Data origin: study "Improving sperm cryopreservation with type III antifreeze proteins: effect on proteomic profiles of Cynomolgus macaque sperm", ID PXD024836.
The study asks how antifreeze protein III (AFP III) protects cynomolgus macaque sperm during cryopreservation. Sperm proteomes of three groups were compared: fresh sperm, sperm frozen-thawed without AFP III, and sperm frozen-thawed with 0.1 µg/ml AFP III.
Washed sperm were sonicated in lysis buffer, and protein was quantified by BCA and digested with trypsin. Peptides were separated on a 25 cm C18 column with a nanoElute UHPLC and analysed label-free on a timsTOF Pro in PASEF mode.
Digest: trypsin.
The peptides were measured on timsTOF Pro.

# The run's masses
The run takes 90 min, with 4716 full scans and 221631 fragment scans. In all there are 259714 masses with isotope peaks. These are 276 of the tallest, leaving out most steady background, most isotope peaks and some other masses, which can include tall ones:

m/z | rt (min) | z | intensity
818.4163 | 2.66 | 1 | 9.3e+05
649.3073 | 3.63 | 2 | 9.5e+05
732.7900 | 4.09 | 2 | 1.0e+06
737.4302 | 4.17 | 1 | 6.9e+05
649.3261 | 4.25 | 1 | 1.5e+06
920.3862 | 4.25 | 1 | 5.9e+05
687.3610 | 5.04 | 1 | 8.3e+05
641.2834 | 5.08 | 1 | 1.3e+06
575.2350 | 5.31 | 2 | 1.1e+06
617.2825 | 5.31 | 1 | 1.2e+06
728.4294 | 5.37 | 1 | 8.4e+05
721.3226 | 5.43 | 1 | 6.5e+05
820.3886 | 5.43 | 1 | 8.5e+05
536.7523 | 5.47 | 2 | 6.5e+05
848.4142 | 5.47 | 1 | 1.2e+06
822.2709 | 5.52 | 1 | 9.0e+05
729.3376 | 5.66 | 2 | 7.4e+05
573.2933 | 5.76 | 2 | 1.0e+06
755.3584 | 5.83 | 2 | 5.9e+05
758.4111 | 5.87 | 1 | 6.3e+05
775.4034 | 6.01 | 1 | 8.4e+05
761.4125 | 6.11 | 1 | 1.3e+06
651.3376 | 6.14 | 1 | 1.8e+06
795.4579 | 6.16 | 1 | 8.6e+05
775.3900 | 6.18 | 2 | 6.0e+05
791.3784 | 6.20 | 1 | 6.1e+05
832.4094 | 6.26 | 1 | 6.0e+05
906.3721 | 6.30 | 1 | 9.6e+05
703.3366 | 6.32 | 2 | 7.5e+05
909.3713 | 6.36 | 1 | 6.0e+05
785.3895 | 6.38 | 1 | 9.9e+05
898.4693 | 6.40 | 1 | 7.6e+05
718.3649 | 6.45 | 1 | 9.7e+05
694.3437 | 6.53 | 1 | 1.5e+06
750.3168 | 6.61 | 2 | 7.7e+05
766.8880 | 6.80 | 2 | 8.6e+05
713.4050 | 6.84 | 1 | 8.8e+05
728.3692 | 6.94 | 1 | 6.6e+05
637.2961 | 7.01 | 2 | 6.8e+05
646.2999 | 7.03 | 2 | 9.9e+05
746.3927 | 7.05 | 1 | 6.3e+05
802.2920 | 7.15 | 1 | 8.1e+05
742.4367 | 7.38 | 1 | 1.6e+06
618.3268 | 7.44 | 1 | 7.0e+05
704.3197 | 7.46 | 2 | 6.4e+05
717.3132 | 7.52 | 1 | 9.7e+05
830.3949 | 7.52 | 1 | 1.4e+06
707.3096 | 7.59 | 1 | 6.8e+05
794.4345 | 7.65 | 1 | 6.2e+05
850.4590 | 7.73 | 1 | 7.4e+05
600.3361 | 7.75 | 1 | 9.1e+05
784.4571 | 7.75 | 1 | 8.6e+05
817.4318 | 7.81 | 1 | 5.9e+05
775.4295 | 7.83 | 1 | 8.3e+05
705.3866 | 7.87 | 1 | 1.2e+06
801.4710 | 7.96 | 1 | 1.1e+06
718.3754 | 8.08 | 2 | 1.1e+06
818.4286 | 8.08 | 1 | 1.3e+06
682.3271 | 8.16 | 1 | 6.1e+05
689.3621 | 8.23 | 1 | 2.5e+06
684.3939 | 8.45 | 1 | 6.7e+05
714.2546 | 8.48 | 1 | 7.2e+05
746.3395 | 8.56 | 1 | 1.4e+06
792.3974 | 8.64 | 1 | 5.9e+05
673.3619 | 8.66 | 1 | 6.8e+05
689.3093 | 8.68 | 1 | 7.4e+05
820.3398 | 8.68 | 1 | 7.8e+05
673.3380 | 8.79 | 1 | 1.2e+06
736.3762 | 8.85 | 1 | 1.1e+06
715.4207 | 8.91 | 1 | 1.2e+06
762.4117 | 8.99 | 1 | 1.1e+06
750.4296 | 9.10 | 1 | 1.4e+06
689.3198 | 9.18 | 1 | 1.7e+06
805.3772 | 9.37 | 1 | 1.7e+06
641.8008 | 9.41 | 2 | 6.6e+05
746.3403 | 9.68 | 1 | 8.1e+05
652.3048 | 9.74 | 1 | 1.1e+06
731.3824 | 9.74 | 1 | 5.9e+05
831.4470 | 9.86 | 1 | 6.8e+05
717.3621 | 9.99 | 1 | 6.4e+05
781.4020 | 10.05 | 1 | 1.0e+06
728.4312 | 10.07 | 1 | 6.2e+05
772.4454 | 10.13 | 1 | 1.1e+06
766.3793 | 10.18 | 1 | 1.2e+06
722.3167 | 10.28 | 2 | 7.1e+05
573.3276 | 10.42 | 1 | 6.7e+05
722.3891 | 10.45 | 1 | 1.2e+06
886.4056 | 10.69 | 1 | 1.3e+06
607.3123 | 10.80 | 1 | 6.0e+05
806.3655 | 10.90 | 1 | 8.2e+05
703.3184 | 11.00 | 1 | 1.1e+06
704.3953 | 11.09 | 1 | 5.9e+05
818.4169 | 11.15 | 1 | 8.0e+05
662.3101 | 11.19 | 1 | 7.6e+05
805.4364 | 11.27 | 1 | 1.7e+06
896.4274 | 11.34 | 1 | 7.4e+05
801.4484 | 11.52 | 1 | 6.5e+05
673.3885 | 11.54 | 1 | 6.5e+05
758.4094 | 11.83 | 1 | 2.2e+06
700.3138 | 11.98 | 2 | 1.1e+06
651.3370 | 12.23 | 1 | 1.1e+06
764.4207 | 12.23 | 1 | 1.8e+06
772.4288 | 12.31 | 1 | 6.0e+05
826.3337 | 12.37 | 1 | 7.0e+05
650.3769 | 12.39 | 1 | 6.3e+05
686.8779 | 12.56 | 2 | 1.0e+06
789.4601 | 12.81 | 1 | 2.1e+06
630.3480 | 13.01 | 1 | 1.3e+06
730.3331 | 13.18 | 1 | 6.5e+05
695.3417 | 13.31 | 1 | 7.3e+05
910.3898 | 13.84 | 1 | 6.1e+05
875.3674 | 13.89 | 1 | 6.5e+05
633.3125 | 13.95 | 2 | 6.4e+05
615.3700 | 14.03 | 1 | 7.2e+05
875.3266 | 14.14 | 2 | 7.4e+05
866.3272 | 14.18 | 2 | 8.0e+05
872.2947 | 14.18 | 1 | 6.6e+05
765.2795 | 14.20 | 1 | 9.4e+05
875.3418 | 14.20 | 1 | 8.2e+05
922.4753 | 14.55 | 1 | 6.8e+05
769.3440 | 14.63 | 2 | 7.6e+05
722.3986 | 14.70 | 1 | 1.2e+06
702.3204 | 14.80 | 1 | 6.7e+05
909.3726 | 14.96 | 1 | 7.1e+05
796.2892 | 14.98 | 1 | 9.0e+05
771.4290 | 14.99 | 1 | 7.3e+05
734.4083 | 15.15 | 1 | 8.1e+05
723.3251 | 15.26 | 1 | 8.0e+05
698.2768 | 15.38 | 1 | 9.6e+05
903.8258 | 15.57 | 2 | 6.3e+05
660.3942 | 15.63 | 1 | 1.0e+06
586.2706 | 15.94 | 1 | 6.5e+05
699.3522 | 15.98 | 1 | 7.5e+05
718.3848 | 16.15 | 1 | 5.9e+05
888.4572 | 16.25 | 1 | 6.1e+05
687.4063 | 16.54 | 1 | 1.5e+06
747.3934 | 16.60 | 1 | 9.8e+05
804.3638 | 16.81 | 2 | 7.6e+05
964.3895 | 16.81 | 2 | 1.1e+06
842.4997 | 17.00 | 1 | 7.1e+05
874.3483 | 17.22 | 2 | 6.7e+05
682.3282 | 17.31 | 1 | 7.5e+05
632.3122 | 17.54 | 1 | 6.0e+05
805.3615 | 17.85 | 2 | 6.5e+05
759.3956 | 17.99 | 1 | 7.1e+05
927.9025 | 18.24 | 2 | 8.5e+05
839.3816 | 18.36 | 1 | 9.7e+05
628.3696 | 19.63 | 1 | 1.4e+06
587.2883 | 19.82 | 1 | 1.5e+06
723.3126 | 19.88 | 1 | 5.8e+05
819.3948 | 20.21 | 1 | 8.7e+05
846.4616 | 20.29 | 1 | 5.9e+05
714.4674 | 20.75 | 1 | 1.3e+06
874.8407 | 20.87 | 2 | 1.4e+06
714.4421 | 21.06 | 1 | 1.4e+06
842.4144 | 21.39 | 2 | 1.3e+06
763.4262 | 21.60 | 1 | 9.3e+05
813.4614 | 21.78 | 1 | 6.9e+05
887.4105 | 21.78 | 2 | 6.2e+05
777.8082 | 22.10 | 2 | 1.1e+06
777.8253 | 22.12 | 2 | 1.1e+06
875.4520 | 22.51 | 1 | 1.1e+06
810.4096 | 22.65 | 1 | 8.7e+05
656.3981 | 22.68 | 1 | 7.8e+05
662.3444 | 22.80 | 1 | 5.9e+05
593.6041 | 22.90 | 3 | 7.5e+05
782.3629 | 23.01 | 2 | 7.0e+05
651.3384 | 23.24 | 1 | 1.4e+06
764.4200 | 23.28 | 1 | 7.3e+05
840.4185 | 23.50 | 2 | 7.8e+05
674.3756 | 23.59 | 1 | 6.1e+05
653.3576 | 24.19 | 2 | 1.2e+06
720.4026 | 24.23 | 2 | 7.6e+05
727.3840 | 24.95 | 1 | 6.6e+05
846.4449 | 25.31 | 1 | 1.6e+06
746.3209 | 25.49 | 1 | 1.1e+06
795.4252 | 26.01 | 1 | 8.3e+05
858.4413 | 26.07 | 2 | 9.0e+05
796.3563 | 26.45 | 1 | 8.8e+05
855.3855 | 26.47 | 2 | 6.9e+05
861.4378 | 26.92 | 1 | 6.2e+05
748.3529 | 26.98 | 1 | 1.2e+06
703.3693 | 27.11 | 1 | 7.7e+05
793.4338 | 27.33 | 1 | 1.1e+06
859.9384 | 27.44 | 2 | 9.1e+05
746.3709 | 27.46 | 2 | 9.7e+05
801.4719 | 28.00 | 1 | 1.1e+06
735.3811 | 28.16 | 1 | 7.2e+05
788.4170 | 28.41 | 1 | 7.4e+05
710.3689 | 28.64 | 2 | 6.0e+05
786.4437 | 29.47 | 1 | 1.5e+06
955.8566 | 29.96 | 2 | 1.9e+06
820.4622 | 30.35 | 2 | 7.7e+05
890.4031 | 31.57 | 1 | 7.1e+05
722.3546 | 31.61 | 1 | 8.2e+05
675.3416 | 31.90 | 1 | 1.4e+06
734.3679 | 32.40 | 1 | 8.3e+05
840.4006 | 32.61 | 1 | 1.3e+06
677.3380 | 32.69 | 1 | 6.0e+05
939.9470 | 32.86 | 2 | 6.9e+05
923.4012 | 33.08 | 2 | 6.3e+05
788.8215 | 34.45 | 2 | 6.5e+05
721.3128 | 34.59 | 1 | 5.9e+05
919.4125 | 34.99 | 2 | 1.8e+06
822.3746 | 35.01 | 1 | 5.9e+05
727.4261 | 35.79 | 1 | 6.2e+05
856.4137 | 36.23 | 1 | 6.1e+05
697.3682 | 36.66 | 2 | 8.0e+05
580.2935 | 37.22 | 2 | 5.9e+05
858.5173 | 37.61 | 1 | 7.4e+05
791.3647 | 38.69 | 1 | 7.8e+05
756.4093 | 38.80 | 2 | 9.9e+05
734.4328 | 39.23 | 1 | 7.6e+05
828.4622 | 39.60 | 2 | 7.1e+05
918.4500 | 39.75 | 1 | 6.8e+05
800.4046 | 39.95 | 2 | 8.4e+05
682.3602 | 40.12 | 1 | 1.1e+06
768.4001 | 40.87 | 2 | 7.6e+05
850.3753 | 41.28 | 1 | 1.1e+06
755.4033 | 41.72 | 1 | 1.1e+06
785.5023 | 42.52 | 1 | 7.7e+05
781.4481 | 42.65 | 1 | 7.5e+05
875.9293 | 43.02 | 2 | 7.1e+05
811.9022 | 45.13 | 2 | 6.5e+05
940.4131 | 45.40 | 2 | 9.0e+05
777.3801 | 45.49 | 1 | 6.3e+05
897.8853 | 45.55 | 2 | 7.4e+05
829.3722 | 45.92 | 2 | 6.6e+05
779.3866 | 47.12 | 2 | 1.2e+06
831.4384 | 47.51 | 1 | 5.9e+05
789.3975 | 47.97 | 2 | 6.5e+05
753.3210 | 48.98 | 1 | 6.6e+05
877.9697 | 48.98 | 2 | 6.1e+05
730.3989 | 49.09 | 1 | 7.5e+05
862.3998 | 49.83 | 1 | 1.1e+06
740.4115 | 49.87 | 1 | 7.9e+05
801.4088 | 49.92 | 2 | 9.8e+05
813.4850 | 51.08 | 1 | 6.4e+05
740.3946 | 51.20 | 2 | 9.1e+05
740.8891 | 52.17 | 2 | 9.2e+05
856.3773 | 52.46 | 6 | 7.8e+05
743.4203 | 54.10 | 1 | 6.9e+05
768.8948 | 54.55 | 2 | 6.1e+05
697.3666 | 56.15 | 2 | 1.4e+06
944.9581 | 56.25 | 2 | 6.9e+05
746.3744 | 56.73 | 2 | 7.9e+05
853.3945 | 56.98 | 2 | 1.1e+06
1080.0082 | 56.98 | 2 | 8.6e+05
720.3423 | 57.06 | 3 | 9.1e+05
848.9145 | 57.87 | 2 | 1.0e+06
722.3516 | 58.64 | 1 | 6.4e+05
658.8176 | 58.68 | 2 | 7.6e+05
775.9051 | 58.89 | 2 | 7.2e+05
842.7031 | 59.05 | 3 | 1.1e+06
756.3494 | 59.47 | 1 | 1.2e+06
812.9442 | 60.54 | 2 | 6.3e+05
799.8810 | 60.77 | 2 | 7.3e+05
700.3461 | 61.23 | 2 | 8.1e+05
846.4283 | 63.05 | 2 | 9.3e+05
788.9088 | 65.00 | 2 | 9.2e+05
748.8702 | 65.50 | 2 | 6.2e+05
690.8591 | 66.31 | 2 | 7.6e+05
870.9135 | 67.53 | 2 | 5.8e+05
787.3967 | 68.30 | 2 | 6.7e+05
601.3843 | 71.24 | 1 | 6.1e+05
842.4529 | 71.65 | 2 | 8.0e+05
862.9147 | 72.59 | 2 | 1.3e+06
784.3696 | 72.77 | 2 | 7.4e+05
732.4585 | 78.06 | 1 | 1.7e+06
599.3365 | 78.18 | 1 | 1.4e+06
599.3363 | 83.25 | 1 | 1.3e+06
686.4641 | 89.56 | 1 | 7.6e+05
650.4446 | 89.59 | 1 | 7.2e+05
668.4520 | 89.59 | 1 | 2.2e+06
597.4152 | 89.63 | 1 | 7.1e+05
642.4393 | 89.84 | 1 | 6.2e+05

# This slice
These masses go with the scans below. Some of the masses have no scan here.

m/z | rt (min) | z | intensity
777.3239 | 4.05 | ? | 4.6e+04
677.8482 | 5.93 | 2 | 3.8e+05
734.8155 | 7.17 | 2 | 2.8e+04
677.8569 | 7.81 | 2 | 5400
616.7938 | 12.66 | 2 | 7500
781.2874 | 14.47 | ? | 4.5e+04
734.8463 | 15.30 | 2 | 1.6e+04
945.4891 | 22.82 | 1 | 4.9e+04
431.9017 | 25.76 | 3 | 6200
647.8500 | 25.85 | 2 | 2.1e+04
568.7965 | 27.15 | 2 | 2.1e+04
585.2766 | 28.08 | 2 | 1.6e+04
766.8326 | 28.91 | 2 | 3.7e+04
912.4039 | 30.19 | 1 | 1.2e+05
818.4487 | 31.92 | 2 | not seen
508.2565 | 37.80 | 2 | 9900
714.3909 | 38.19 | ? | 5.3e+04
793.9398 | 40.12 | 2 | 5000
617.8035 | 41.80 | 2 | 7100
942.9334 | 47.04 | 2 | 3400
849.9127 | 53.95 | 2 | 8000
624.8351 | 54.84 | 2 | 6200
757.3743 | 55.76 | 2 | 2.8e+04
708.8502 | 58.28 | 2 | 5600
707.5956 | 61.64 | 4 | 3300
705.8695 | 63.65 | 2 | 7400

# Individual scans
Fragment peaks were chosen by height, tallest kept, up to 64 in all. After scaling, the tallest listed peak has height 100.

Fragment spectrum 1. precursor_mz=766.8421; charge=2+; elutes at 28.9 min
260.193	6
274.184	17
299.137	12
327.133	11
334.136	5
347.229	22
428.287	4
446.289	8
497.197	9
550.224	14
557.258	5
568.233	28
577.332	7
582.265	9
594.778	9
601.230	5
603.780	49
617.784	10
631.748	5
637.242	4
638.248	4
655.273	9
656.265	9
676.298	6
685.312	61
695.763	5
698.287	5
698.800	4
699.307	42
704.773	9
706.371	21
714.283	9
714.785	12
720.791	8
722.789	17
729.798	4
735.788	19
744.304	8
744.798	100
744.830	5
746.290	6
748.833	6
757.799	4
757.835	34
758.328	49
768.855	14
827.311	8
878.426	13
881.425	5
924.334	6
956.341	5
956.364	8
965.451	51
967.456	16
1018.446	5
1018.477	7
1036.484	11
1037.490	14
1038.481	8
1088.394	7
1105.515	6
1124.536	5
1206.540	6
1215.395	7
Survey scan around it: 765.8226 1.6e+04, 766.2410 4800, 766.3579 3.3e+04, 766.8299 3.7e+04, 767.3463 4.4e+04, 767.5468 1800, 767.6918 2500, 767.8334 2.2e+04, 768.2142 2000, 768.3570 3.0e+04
Potential peptides:
* YYTS(-h2o)ASGDEMVSLK, favoured
* YYT(-h2o)SASGDEMVSLK, outside chance
Peak assignments (top candidate): 260.193 y2; 299.137 a2; 327.133 b2; 334.136 int YTS(-h2o); 347.229 y3; 428.287 y4-H2O; 446.289 y4; 497.197 b4; 550.224 b5-H2O; 568.233 b5; 577.332 y5; 594.778 y12-H2O^2+; 603.780 y12^2+; 655.273 b6; 676.298 y13-H2O^2+; 685.312 y13^2+; 706.371 y6; 757.835 precursor-H2O^2+; 758.328 precursor-NH3^2+; 827.311 b8; 878.426 y8; 956.364 b9; 965.451 y9; 1018.477 y10-H2O; 1036.484 y10; 1037.490 y10 isotope; 1105.515 y11; 1206.540 y12

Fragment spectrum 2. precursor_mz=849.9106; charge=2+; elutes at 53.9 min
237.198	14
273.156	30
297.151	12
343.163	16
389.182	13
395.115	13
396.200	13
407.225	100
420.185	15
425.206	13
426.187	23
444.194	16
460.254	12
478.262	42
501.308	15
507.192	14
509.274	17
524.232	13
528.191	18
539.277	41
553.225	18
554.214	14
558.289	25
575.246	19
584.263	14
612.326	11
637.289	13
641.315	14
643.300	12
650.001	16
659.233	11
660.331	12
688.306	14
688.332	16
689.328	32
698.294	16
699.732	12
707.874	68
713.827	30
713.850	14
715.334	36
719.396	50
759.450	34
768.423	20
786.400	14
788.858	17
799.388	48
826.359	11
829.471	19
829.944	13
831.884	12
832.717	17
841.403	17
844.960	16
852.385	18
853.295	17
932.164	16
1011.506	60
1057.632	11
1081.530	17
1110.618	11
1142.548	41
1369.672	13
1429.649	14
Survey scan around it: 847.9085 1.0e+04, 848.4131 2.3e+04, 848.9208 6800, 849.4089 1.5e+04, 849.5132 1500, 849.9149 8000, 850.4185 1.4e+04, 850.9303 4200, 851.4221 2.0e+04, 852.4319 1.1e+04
Potential peptides:
* TLDGGLMYEAGLAPYK, probable
Peak assignments: 407.225 y3; 460.254 y4-H2O; 478.262 y4; 539.277 b6-H2O; 660.331 a7; 688.332 b7; 719.396 y7; 799.388 y15^2+; 841.403 precursor-NH3^2+; 1011.506 y9; 1142.548 y10; 1369.672 y13

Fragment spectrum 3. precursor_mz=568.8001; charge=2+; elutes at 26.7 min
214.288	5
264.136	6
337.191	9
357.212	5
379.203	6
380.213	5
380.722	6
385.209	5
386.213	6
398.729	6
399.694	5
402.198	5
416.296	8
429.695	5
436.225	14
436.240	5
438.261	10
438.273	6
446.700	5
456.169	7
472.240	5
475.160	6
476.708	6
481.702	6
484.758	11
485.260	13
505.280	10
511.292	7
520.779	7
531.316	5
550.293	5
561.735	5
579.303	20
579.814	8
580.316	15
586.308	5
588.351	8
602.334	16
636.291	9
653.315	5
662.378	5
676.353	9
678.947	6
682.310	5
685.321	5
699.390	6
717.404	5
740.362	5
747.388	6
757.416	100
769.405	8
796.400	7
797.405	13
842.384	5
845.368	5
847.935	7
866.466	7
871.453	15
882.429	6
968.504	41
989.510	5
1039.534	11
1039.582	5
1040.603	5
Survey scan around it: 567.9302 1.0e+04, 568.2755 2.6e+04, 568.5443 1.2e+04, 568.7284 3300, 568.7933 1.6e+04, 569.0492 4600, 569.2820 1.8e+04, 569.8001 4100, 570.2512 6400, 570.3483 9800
Potential peptides:
* PAPNPEDLKR, secure
Peak assignments: 357.212 int DLK; 379.203 y6^2+; 416.296 y3; 436.240 y7^2+; 456.169 int NPED; 484.758 y8^2+; 531.316 y4; 757.416 y6; 871.453 y7; 968.504 y8; 1039.534 y9

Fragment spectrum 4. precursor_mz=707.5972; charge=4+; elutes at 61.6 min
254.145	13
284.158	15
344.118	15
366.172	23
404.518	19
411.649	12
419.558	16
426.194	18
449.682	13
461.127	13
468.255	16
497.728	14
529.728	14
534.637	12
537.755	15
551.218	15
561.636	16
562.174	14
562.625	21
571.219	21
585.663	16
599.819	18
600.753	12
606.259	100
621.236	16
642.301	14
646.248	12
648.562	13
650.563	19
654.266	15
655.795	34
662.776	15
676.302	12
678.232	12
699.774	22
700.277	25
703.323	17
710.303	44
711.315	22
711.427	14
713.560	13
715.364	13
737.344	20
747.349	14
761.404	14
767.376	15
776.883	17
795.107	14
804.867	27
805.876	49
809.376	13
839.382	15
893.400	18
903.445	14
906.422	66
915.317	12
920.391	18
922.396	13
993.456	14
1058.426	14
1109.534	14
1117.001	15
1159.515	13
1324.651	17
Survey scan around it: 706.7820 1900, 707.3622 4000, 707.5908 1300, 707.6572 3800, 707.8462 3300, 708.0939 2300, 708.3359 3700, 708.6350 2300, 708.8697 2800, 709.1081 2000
Potential peptides:
* DHLHQTGMYQVIQGIISPVNDNYGK, probable
Peak assignments: 284.158 int SPV; 344.118 int NDN; 366.172 b3; 404.518 b10^3+; 426.194 int PVND; 606.259 b10^2+; 655.795 b11^2+; 703.323 precursor-NH3^4+; 710.303 y6; 804.867 b14^2+; 809.376 y7; 906.422 y8; 920.391 b8; 993.456 y9

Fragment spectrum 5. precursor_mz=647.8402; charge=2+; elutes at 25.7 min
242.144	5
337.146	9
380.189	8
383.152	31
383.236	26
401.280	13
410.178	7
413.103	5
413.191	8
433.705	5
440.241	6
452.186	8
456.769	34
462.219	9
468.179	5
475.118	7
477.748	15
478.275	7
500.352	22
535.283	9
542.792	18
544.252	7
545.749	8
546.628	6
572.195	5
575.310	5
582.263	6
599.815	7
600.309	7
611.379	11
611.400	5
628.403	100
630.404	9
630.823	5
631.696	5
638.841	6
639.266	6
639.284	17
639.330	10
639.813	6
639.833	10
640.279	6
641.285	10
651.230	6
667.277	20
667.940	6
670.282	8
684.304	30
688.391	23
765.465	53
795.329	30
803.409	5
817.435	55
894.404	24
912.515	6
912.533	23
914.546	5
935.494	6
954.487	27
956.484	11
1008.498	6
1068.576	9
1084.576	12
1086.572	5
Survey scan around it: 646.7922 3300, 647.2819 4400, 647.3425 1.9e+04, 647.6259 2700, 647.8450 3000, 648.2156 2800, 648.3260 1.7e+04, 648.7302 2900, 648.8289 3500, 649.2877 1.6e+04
Potential peptides:
* (pyro)-QVGDFHQVIIR, secure
Peak assignments: 383.152 b4; 383.236 y6^2+; 401.280 y3; 413.191 int FHQ; 456.769 y7^2+; 478.275 int HQVI; 500.352 y4; 542.792 y9^2+; 611.379 y5-NH3; 628.403 y5; 638.841 precursor-H2O^2+; 639.284 a6; 639.330 precursor-NH3^2+; 639.833 precursor-NH3^2+ isotope; 667.277 b6; 765.465 y6; 795.329 b7; 894.404 b8; 912.533 y7; 1084.576 y9

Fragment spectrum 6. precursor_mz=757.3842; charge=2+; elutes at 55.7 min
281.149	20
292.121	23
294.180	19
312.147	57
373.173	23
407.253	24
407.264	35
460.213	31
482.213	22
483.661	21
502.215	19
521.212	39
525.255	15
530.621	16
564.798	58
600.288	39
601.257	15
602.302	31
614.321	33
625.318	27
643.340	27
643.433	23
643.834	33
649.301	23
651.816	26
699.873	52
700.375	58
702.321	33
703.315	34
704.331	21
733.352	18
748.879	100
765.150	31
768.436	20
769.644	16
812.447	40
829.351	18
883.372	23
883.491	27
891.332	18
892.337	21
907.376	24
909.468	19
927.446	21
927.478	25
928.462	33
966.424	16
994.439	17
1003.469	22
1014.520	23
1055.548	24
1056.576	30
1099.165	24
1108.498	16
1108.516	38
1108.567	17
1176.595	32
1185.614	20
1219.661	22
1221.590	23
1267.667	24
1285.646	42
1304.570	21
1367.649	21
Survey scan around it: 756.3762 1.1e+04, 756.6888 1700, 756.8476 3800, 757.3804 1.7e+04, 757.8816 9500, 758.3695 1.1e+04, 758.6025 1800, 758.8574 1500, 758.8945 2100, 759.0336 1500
Potential peptides:
* DLTEKDYEILFK, secure
Peak assignments: 294.180 y2; 312.147 b3-H2O; 407.264 y3; 602.302 b10-NH3^2+; 643.340 y10^2+; 699.873 y11^2+; 700.375 y11^2+ isotope; 702.321 b6; 748.879 precursor-NH3^2+; 812.447 y6; 909.468 y7-H2O; 927.478 y7; 994.439 b8; 1267.667 y10-H2O; 1285.646 y10; 1367.649 b11

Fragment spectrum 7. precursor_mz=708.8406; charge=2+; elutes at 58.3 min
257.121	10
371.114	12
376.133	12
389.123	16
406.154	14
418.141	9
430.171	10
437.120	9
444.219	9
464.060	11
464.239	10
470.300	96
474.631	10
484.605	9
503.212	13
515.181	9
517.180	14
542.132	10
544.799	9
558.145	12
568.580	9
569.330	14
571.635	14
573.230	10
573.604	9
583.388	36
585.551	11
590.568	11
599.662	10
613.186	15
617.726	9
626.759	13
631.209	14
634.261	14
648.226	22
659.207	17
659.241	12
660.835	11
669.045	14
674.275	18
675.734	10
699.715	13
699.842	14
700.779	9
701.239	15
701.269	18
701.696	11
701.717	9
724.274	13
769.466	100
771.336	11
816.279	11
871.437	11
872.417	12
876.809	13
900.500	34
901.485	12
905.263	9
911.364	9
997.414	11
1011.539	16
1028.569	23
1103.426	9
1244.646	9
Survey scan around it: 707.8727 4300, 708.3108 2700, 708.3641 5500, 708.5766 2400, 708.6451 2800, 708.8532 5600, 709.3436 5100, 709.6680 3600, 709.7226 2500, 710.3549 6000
Potential peptides:
* DGTDQMWLPVVR, secure
Peak assignments: 371.114 b4-H2O; 389.123 b4; 470.300 y4; 517.180 b5; 583.388 y5; 631.209 b6-NH3; 648.226 b6; 699.842 precursor-H2O^2+; 769.466 y6; 816.279 b7-H2O; 900.500 y7; 1011.539 y8-NH3; 1028.569 y8; 1244.646 y10

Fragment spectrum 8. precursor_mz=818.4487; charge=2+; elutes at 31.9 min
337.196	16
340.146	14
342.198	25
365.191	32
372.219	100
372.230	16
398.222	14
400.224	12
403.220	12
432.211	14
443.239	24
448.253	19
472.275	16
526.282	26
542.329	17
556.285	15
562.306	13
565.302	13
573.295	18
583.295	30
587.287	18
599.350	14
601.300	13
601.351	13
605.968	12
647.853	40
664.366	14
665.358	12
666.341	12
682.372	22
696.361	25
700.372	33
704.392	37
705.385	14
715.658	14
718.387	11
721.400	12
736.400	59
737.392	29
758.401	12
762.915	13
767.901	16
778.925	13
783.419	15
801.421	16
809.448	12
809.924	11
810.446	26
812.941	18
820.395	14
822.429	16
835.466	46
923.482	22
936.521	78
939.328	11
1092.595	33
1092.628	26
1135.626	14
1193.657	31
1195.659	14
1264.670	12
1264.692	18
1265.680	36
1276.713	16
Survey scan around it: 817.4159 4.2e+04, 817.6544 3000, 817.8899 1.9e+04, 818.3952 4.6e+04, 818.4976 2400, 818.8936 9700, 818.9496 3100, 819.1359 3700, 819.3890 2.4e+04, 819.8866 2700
Potential peptides:
* IDLTTGVTVHGGIPQK, secure
Peak assignments: 342.198 b3; 365.191 int HGGI; 372.219 y3; 443.239 b4; 526.282 b5-H2O; 542.329 y5; 583.295 b6-H2O; 599.350 y6; 647.853 y13^2+; 682.372 b7-H2O; 700.372 b7; 704.392 y14^2+; 736.400 y7; 783.419 b8-H2O; 801.421 b8; 809.448 precursor-H2O^2+; 809.924 precursor-NH3^2+; 835.466 y8; 936.521 y9; 1092.628 y11; 1193.657 y12; 1264.692 b13; 1276.713 y13-H2O

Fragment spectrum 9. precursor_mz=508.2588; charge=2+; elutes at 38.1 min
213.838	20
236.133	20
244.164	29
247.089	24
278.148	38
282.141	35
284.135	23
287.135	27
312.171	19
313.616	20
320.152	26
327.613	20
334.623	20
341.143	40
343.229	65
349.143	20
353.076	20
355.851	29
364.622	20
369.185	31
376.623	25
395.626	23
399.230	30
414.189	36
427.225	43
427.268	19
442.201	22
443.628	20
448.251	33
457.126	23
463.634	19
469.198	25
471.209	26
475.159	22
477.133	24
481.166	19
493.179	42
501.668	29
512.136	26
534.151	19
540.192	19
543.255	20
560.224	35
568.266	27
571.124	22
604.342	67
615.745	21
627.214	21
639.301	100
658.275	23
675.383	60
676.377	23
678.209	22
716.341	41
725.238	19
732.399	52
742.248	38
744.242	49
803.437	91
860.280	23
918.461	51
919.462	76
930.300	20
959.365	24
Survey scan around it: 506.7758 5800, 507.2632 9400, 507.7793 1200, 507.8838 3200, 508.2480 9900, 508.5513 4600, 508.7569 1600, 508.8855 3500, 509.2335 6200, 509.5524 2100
Potential peptides:
* PDAGAGVAVMK, secure
Peak assignments: 278.148 y2; 341.143 b4; 448.251 y4; 469.198 b6; 568.266 b7; 604.342 y6; 639.301 b8; 675.383 y7; 732.399 y8; 803.437 y9; 918.461 y10

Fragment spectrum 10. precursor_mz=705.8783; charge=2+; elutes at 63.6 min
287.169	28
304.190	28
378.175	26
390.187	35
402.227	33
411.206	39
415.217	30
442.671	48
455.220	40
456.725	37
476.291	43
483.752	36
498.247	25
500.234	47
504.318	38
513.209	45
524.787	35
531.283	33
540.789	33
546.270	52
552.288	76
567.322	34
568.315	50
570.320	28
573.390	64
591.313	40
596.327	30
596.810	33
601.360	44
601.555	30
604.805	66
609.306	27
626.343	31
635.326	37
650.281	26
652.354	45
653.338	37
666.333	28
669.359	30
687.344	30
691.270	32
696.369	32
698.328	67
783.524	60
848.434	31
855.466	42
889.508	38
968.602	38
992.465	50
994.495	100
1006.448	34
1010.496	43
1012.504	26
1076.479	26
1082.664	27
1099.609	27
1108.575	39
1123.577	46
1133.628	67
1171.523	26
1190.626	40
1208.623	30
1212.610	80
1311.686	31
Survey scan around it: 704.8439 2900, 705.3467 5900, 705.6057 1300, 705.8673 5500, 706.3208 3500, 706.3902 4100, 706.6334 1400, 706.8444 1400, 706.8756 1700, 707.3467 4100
Potential peptides:
* VVEDLPHGFLTLA, secure
Peak assignments: 415.217 b8-H2O^2+; 652.354 b12-H2O^2+; 653.338 b6; 855.466 y8; 994.495 b9; 1190.626 b11-H2O; 1208.623 b11; 1212.610 y11; 1311.686 y12

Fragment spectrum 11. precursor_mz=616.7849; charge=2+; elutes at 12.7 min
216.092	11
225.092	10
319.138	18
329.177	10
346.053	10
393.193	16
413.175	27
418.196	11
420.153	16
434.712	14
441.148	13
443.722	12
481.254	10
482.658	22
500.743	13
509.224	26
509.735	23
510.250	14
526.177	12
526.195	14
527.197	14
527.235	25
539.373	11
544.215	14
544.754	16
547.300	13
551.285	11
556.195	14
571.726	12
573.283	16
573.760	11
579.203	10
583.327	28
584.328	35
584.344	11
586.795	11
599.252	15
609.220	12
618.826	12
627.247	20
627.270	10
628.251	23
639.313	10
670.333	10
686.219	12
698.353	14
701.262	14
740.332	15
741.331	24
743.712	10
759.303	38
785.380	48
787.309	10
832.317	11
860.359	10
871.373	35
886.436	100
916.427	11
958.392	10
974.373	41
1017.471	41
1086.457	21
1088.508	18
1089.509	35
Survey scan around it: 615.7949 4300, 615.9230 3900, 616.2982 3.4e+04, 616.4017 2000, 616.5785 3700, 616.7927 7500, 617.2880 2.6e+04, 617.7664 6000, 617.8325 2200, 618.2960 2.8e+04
Potential peptides:
* SGAMTSDHWIK, secure
Peak assignments: 216.092 b3; 393.193 y6^2+; 434.712 y7-H2O^2+; 443.722 y7^2+; 526.195 int SDHW; 544.754 y9^2+; 573.283 y10^2+; 583.327 y4; 698.353 y5; 759.303 a8; 785.380 y6; 787.309 b8; 886.436 y7; 1017.471 y8; 1086.457 b10; 1088.508 y9

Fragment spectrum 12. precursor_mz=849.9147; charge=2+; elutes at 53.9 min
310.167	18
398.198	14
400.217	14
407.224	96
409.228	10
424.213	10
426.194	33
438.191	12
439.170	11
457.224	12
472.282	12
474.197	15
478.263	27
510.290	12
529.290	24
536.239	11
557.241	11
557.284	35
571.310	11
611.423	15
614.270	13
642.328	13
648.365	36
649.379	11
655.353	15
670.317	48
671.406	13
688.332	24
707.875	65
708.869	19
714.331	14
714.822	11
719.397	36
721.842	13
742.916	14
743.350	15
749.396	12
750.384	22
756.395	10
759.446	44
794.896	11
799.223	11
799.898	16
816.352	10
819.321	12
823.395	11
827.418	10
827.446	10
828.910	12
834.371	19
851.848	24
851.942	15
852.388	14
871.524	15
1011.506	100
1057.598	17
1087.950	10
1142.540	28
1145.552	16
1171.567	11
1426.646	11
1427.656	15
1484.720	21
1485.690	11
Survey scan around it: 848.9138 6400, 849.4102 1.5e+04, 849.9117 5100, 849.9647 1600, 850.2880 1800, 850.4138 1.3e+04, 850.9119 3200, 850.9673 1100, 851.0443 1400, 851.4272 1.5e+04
The same precursor as scan 2 and at about the same time. The peaks in common include scan 2's b7, y3, y4, y7, y9 and y10.
Potential peptides:
* TLDGGLMYEAGLAPYK, probable
Peak assignments: 310.167 y2; 407.224 y3; 426.194 b5-H2O; 478.263 y4; 529.290 a6; 557.284 b6; 648.365 y6; 670.317 b7-H2O; 688.332 b7; 719.397 y7; 1011.506 y9; 1142.540 y10; 1484.720 y14

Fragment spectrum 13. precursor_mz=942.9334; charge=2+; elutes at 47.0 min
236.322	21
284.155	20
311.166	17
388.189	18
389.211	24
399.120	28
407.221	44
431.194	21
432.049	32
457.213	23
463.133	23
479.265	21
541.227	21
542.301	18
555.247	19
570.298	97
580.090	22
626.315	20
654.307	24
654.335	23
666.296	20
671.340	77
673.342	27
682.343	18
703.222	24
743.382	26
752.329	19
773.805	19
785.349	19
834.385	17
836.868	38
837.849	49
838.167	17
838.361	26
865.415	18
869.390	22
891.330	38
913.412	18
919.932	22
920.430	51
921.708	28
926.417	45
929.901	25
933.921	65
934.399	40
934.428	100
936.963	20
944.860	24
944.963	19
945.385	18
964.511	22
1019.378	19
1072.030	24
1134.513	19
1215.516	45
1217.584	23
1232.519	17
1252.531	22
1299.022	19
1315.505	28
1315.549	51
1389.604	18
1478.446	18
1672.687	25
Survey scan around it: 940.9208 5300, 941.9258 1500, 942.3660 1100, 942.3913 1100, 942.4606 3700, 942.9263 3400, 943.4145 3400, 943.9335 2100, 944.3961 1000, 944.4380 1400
Potential peptides: none found

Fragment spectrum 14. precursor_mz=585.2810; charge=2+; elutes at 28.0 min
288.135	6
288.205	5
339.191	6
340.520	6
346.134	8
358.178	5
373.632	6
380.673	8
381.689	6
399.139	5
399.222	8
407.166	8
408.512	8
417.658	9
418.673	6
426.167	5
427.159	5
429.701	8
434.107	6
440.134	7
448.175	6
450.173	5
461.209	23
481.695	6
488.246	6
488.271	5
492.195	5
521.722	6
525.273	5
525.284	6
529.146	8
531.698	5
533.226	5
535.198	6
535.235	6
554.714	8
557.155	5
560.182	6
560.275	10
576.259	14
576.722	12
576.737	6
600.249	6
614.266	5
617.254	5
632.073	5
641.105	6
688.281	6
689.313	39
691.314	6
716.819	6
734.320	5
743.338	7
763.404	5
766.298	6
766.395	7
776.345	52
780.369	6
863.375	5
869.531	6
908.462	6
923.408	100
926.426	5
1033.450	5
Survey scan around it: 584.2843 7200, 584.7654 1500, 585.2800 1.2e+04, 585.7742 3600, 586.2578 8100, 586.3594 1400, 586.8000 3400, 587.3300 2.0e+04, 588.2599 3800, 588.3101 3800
Potential peptides:
* FVFSEVNGDR, secure
Peak assignments: 461.209 y4; 560.275 y5; 689.313 y6; 776.345 y7; 863.375 b8-NH3; 923.408 y8

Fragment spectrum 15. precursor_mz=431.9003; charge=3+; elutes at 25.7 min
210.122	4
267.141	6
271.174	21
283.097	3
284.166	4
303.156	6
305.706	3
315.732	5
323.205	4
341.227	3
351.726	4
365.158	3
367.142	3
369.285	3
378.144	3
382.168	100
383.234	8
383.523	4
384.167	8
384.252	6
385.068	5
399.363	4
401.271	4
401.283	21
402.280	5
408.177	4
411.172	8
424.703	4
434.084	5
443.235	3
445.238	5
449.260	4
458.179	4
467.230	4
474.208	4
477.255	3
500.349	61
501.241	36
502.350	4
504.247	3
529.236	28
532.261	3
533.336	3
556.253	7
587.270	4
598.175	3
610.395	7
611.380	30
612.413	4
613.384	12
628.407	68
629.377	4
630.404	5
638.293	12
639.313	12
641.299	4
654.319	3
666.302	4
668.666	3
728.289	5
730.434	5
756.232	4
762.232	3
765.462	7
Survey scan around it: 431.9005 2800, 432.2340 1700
Compared with scan 5, this peptide measures about 0.99 Da lighter. Shared peaks include that scan's y3, y4, y5, y6 and y6^2+. Moved by the same mass: scan 5's b4 to 382.168.
Potential peptides:
* QVGD(-h2o)FHQVIIR, favoured
Peak assignments: 210.122 b2-H2O; 267.141 b3-H2O; 271.174 y2-NH3; 382.168 b4; 383.234 y6^2+; 384.252 y3-NH3; 401.283 y3; 500.349 y4; 501.241 a5; 529.236 b5; 611.380 y5-NH3; 628.407 y5; 765.462 y6

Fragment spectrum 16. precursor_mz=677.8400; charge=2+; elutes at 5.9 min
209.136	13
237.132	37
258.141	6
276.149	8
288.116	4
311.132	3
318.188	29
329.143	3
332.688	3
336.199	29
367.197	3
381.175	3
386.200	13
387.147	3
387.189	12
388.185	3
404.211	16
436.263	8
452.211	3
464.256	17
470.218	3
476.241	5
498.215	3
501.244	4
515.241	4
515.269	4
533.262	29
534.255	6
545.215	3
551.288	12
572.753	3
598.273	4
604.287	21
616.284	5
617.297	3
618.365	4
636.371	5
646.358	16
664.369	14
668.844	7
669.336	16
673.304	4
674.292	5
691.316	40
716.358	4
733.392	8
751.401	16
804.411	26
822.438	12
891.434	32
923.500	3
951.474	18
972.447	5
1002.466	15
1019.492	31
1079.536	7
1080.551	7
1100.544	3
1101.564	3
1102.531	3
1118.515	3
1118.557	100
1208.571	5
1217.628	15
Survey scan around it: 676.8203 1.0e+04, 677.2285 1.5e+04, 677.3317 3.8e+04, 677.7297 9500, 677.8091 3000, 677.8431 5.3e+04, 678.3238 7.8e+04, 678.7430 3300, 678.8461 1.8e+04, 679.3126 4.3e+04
Potential peptides:
* HVVQSISAEQEK, secure
Peak assignments: 209.136 a2; 237.132 b2; 258.141 y2-H2O; 276.149 y2; 288.116 int SAE; 311.132 int AEQ-H2O; 318.188 b3-H2O; 329.143 int AEQ; 332.688 b6^2+; 336.199 b3; 367.197 b7-H2O^2+; 386.200 y3-H2O; 387.147 int EQE; 387.189 y3-NH3; 404.211 y3; 436.263 a4; 464.256 b4; 476.241 b9^2+; 501.244 y9-H2O^2+; 515.241 y4-H2O; 534.255 b5-NH3; 551.288 b5; 604.287 y5; 646.358 b6-H2O; 664.369 b6; 668.844 precursor-H2O^2+; 669.336 precursor-NH3^2+; 673.304 y6-H2O; 674.292 y6-NH3; 691.316 y6; 733.392 b7-H2O; 751.401 b7; 804.411 y7; 822.438 b8; 891.434 y8; 951.474 b9; 1002.466 y9-NH3; 1019.492 y9; 1079.536 b10; 1100.544 y10-H2O; 1118.557 y10; 1208.571 b11; 1217.628 y11

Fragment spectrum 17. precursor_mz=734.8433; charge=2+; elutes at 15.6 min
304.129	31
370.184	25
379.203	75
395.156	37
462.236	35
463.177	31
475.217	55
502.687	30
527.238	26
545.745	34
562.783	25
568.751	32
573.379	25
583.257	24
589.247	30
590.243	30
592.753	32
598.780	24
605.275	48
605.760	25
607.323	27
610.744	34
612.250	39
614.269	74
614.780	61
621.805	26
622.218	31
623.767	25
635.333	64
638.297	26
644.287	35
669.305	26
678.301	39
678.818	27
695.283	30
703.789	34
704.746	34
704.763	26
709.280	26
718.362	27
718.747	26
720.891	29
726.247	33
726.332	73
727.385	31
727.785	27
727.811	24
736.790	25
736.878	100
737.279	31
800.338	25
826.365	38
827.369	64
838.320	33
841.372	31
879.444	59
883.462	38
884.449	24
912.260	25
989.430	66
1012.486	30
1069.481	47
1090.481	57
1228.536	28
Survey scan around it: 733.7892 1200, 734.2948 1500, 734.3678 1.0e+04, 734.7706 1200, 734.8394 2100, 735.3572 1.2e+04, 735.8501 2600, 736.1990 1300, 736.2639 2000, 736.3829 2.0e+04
Potential peptides:
* IQHTYHVDANDR, secure
Peak assignments: 379.203 b3; 462.236 b4-H2O; 475.217 y4; 545.745 y9^2+; 590.243 y5; 605.275 y10-H2O^2+; 605.760 y10-NH3^2+; 614.269 y10^2+; 669.305 y11-H2O^2+; 678.301 y11^2+; 726.332 precursor-NH3^2+; 826.365 y7; 879.444 b7; 989.430 y8; 1090.481 y9

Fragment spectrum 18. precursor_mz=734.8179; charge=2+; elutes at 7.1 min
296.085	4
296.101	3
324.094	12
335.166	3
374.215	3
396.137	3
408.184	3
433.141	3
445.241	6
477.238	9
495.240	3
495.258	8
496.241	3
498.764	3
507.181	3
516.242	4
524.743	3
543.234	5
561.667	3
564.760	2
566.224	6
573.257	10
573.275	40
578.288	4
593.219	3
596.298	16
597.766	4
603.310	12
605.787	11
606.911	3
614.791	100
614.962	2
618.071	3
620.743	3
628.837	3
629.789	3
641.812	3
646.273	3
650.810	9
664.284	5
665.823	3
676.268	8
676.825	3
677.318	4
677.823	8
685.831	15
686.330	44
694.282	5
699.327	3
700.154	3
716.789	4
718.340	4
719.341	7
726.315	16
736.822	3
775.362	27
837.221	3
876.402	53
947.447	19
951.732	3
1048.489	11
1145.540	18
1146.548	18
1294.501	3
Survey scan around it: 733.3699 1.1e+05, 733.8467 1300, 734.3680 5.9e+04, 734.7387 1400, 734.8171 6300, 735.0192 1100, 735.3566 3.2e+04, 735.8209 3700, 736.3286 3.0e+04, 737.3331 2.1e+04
Potential peptides:
* AAT(ph)PTATGDSAAAQR, secure
Peak assignments: 296.101 a3; 324.094 b3; 374.215 y3; 445.241 y4; 495.258 b6-H3PO4; 516.242 y11-NH3^2+; 524.743 y11^2+; 543.234 int PTATGD; 564.760 y12-NH3^2+; 573.275 y12^2+; 593.219 b6; 596.298 b7-H3PO4; 603.310 y6; 614.791 y13-H3PO4^2+; 676.268 b7-H2O; 685.831 precursor-H3PO4^2+; 694.282 b7; 718.340 y7; 726.315 precursor-NH3^2+; 775.362 y8; 876.402 y9; 947.447 y10; 1048.489 y11; 1145.540 y12; 1146.548 y12 isotope; 1294.501 b14

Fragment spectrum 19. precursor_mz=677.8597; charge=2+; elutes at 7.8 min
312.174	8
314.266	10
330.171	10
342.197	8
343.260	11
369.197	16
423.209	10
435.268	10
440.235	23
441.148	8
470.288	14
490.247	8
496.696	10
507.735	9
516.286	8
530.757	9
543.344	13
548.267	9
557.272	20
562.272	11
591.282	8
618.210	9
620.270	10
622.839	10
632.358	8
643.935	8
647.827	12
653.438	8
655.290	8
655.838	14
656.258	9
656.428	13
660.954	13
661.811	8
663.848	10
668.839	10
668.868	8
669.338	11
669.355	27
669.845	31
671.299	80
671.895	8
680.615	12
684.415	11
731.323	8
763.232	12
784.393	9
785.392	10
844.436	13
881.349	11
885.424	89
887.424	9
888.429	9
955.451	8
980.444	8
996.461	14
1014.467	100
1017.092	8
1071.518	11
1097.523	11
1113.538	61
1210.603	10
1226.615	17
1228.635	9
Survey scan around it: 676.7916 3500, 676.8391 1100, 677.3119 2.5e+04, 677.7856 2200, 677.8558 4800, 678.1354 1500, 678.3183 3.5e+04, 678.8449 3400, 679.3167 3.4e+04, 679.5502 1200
Potential peptides:
* KLVETLC(cam)AAGHR, secure
Peak assignments: 312.174 y2; 342.197 int LVE; 369.197 y3; 423.209 y4-NH3; 440.235 y4; 470.288 b4; 507.735 y9^2+; 548.267 y10-H2O^2+; 557.272 y10^2+; 656.428 a6; 668.868 precursor-H2O^2+; 669.355 precursor-NH3^2+; 671.299 y6; 684.415 b6; 784.393 y7; 844.436 b7; 885.424 y8; 996.461 y9-H2O; 1014.467 y9; 1113.538 y10; 1226.615 y11

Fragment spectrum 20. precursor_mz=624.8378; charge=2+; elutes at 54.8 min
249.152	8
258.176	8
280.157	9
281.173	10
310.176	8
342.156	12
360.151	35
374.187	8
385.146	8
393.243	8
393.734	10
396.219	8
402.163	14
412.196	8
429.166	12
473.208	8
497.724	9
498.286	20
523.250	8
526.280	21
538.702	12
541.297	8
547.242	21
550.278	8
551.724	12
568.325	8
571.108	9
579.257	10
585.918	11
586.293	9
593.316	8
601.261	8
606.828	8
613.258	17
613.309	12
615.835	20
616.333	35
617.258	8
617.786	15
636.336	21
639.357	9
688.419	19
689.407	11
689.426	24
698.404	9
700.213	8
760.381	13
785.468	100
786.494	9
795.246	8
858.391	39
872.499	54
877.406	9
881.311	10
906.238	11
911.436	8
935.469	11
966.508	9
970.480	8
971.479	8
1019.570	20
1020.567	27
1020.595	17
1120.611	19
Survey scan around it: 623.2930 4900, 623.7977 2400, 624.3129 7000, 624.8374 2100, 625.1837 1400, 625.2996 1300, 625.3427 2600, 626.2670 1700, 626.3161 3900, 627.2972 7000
Potential peptides:
* QTFSPSIDILK, secure
Peak assignments: 360.151 b3-NH3; 393.243 y7^2+; 526.280 int PSIDI; 615.835 precursor-H2O^2+; 616.333 precursor-NH3^2+; 688.419 y6; 785.468 y7; 858.391 b8-H2O; 872.499 y8; 971.479 b9-H2O; 1019.570 y9; 1120.611 y10

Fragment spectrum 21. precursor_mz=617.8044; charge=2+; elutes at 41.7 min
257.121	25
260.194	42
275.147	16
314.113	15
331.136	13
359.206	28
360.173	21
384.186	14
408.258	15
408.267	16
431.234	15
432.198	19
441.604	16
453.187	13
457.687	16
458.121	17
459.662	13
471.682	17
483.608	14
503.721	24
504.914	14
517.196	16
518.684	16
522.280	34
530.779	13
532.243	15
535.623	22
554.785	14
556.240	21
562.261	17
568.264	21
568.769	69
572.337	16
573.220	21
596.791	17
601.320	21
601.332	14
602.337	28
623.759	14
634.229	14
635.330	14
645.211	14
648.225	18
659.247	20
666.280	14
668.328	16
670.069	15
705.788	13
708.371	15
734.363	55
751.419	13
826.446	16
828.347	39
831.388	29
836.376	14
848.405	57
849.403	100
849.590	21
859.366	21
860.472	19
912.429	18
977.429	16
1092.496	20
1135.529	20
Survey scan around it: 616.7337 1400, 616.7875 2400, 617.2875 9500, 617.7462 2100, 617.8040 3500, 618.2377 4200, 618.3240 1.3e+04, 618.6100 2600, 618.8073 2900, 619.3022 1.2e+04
Potential peptides:
* VAS(-h2o)FNDPDFLK, probable
Peak assignments: 260.194 y2; 331.136 int S(-h2o)FN; 568.264 y10^2+; 601.332 y5-H2O; 734.363 y6; 828.347 b8; 848.405 y7; 1135.529 y10

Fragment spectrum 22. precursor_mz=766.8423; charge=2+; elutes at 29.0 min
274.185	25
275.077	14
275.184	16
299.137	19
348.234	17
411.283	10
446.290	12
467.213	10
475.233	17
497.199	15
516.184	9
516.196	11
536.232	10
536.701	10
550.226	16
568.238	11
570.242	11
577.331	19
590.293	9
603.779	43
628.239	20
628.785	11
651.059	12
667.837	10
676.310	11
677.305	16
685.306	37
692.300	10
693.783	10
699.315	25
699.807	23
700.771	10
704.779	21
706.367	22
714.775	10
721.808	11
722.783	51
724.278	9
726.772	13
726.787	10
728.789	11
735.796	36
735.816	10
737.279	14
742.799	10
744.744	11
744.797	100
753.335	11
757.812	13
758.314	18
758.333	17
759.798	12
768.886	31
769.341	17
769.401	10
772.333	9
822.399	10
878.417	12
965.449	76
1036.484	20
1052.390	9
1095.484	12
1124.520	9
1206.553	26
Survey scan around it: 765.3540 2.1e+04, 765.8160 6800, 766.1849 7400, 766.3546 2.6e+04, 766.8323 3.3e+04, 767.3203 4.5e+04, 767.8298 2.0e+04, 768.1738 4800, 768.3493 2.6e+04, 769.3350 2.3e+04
Potential peptides:
* YYT(-h2o)SASGDEMVSLK, uncertain
* YYTS(-h2o)ASGDEMVSLK, outside chance
Peak assignments (top candidate): 299.137 a2; 446.290 y4; 497.199 b4; 550.226 b5-H2O; 568.238 b5; 577.331 y5; 603.779 y12^2+; 676.310 y13-H2O^2+; 685.306 y13^2+; 706.367 y6; 758.333 precursor-NH3^2+; 878.417 y8; 965.449 y9; 1036.484 y10; 1206.553 y12

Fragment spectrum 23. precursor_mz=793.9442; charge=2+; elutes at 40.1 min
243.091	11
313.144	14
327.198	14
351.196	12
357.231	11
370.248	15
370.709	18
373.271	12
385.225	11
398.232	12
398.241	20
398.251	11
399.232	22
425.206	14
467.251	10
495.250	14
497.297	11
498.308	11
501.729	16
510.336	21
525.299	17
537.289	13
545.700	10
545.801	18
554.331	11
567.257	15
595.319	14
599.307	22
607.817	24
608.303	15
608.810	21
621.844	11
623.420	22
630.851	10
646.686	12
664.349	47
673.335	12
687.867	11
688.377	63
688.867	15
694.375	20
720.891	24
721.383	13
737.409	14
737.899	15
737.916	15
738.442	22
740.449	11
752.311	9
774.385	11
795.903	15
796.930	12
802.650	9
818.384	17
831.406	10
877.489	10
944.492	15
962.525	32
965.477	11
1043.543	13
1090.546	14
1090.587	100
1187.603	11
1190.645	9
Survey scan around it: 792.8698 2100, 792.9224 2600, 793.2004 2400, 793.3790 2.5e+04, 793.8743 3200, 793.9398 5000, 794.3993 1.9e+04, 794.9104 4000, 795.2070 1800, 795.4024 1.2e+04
Potential peptides:
* IVNAVGASHDIHLLK, secure
Peak assignments: 327.198 b3; 373.271 y3; 398.241 b4; 497.297 b5; 510.336 y4; 537.289 y10-NH3^2+; 545.801 y10^2+; 554.331 b6; 599.307 b12-NH3^2+; 607.817 b12^2+; 621.844 y12-H2O^2+; 623.420 y5; 630.851 y12^2+; 664.349 b13^2+; 687.867 y13^2+; 694.375 b8-H2O; 720.891 b14^2+; 737.409 y14^2+; 737.916 y14^2+ isotope; 738.442 y6; 962.525 y8; 1090.587 y10

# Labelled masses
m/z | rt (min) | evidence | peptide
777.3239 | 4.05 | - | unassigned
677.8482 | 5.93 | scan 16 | HVVQSISAEQEK
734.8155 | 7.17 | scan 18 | AAT(ph)PTATGDSAAAQR
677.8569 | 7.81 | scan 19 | KLVETLC(cam)AAGHR
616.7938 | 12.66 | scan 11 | SGAMTSDHWIK
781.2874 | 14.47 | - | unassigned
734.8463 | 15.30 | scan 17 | IQHTYHVDANDR
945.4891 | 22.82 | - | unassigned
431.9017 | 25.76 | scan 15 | QVGD(-h2o)FHQVIIR (uncertain)
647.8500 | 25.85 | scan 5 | (pyro)-QVGDFHQVIIR
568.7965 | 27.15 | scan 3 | PAPNPEDLKR
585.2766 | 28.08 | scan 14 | FVFSEVNGDR
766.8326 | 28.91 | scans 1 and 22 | YYTS(-h2o)ASGDEMVSLK (site uncertain)
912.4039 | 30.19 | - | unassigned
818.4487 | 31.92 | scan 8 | IDLTTGVTVHGGIPQK
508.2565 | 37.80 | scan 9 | PDAGAGVAVMK
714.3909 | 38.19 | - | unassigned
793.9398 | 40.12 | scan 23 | IVNAVGASHDIHLLK
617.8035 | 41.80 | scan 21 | VAS(-h2o)FNDPDFLK
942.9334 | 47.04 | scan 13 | unassigned
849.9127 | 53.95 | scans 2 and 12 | TLDGGLMYEAGLAPYK
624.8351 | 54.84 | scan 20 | QTFSPSIDILK
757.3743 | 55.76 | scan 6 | DLTEKDYEILFK
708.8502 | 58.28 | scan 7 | DGTDQMWLPVVR
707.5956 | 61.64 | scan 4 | DHLHQTGMYQVIQGIISPVNDNYGK
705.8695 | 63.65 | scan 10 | VVEDLPHGFLTLA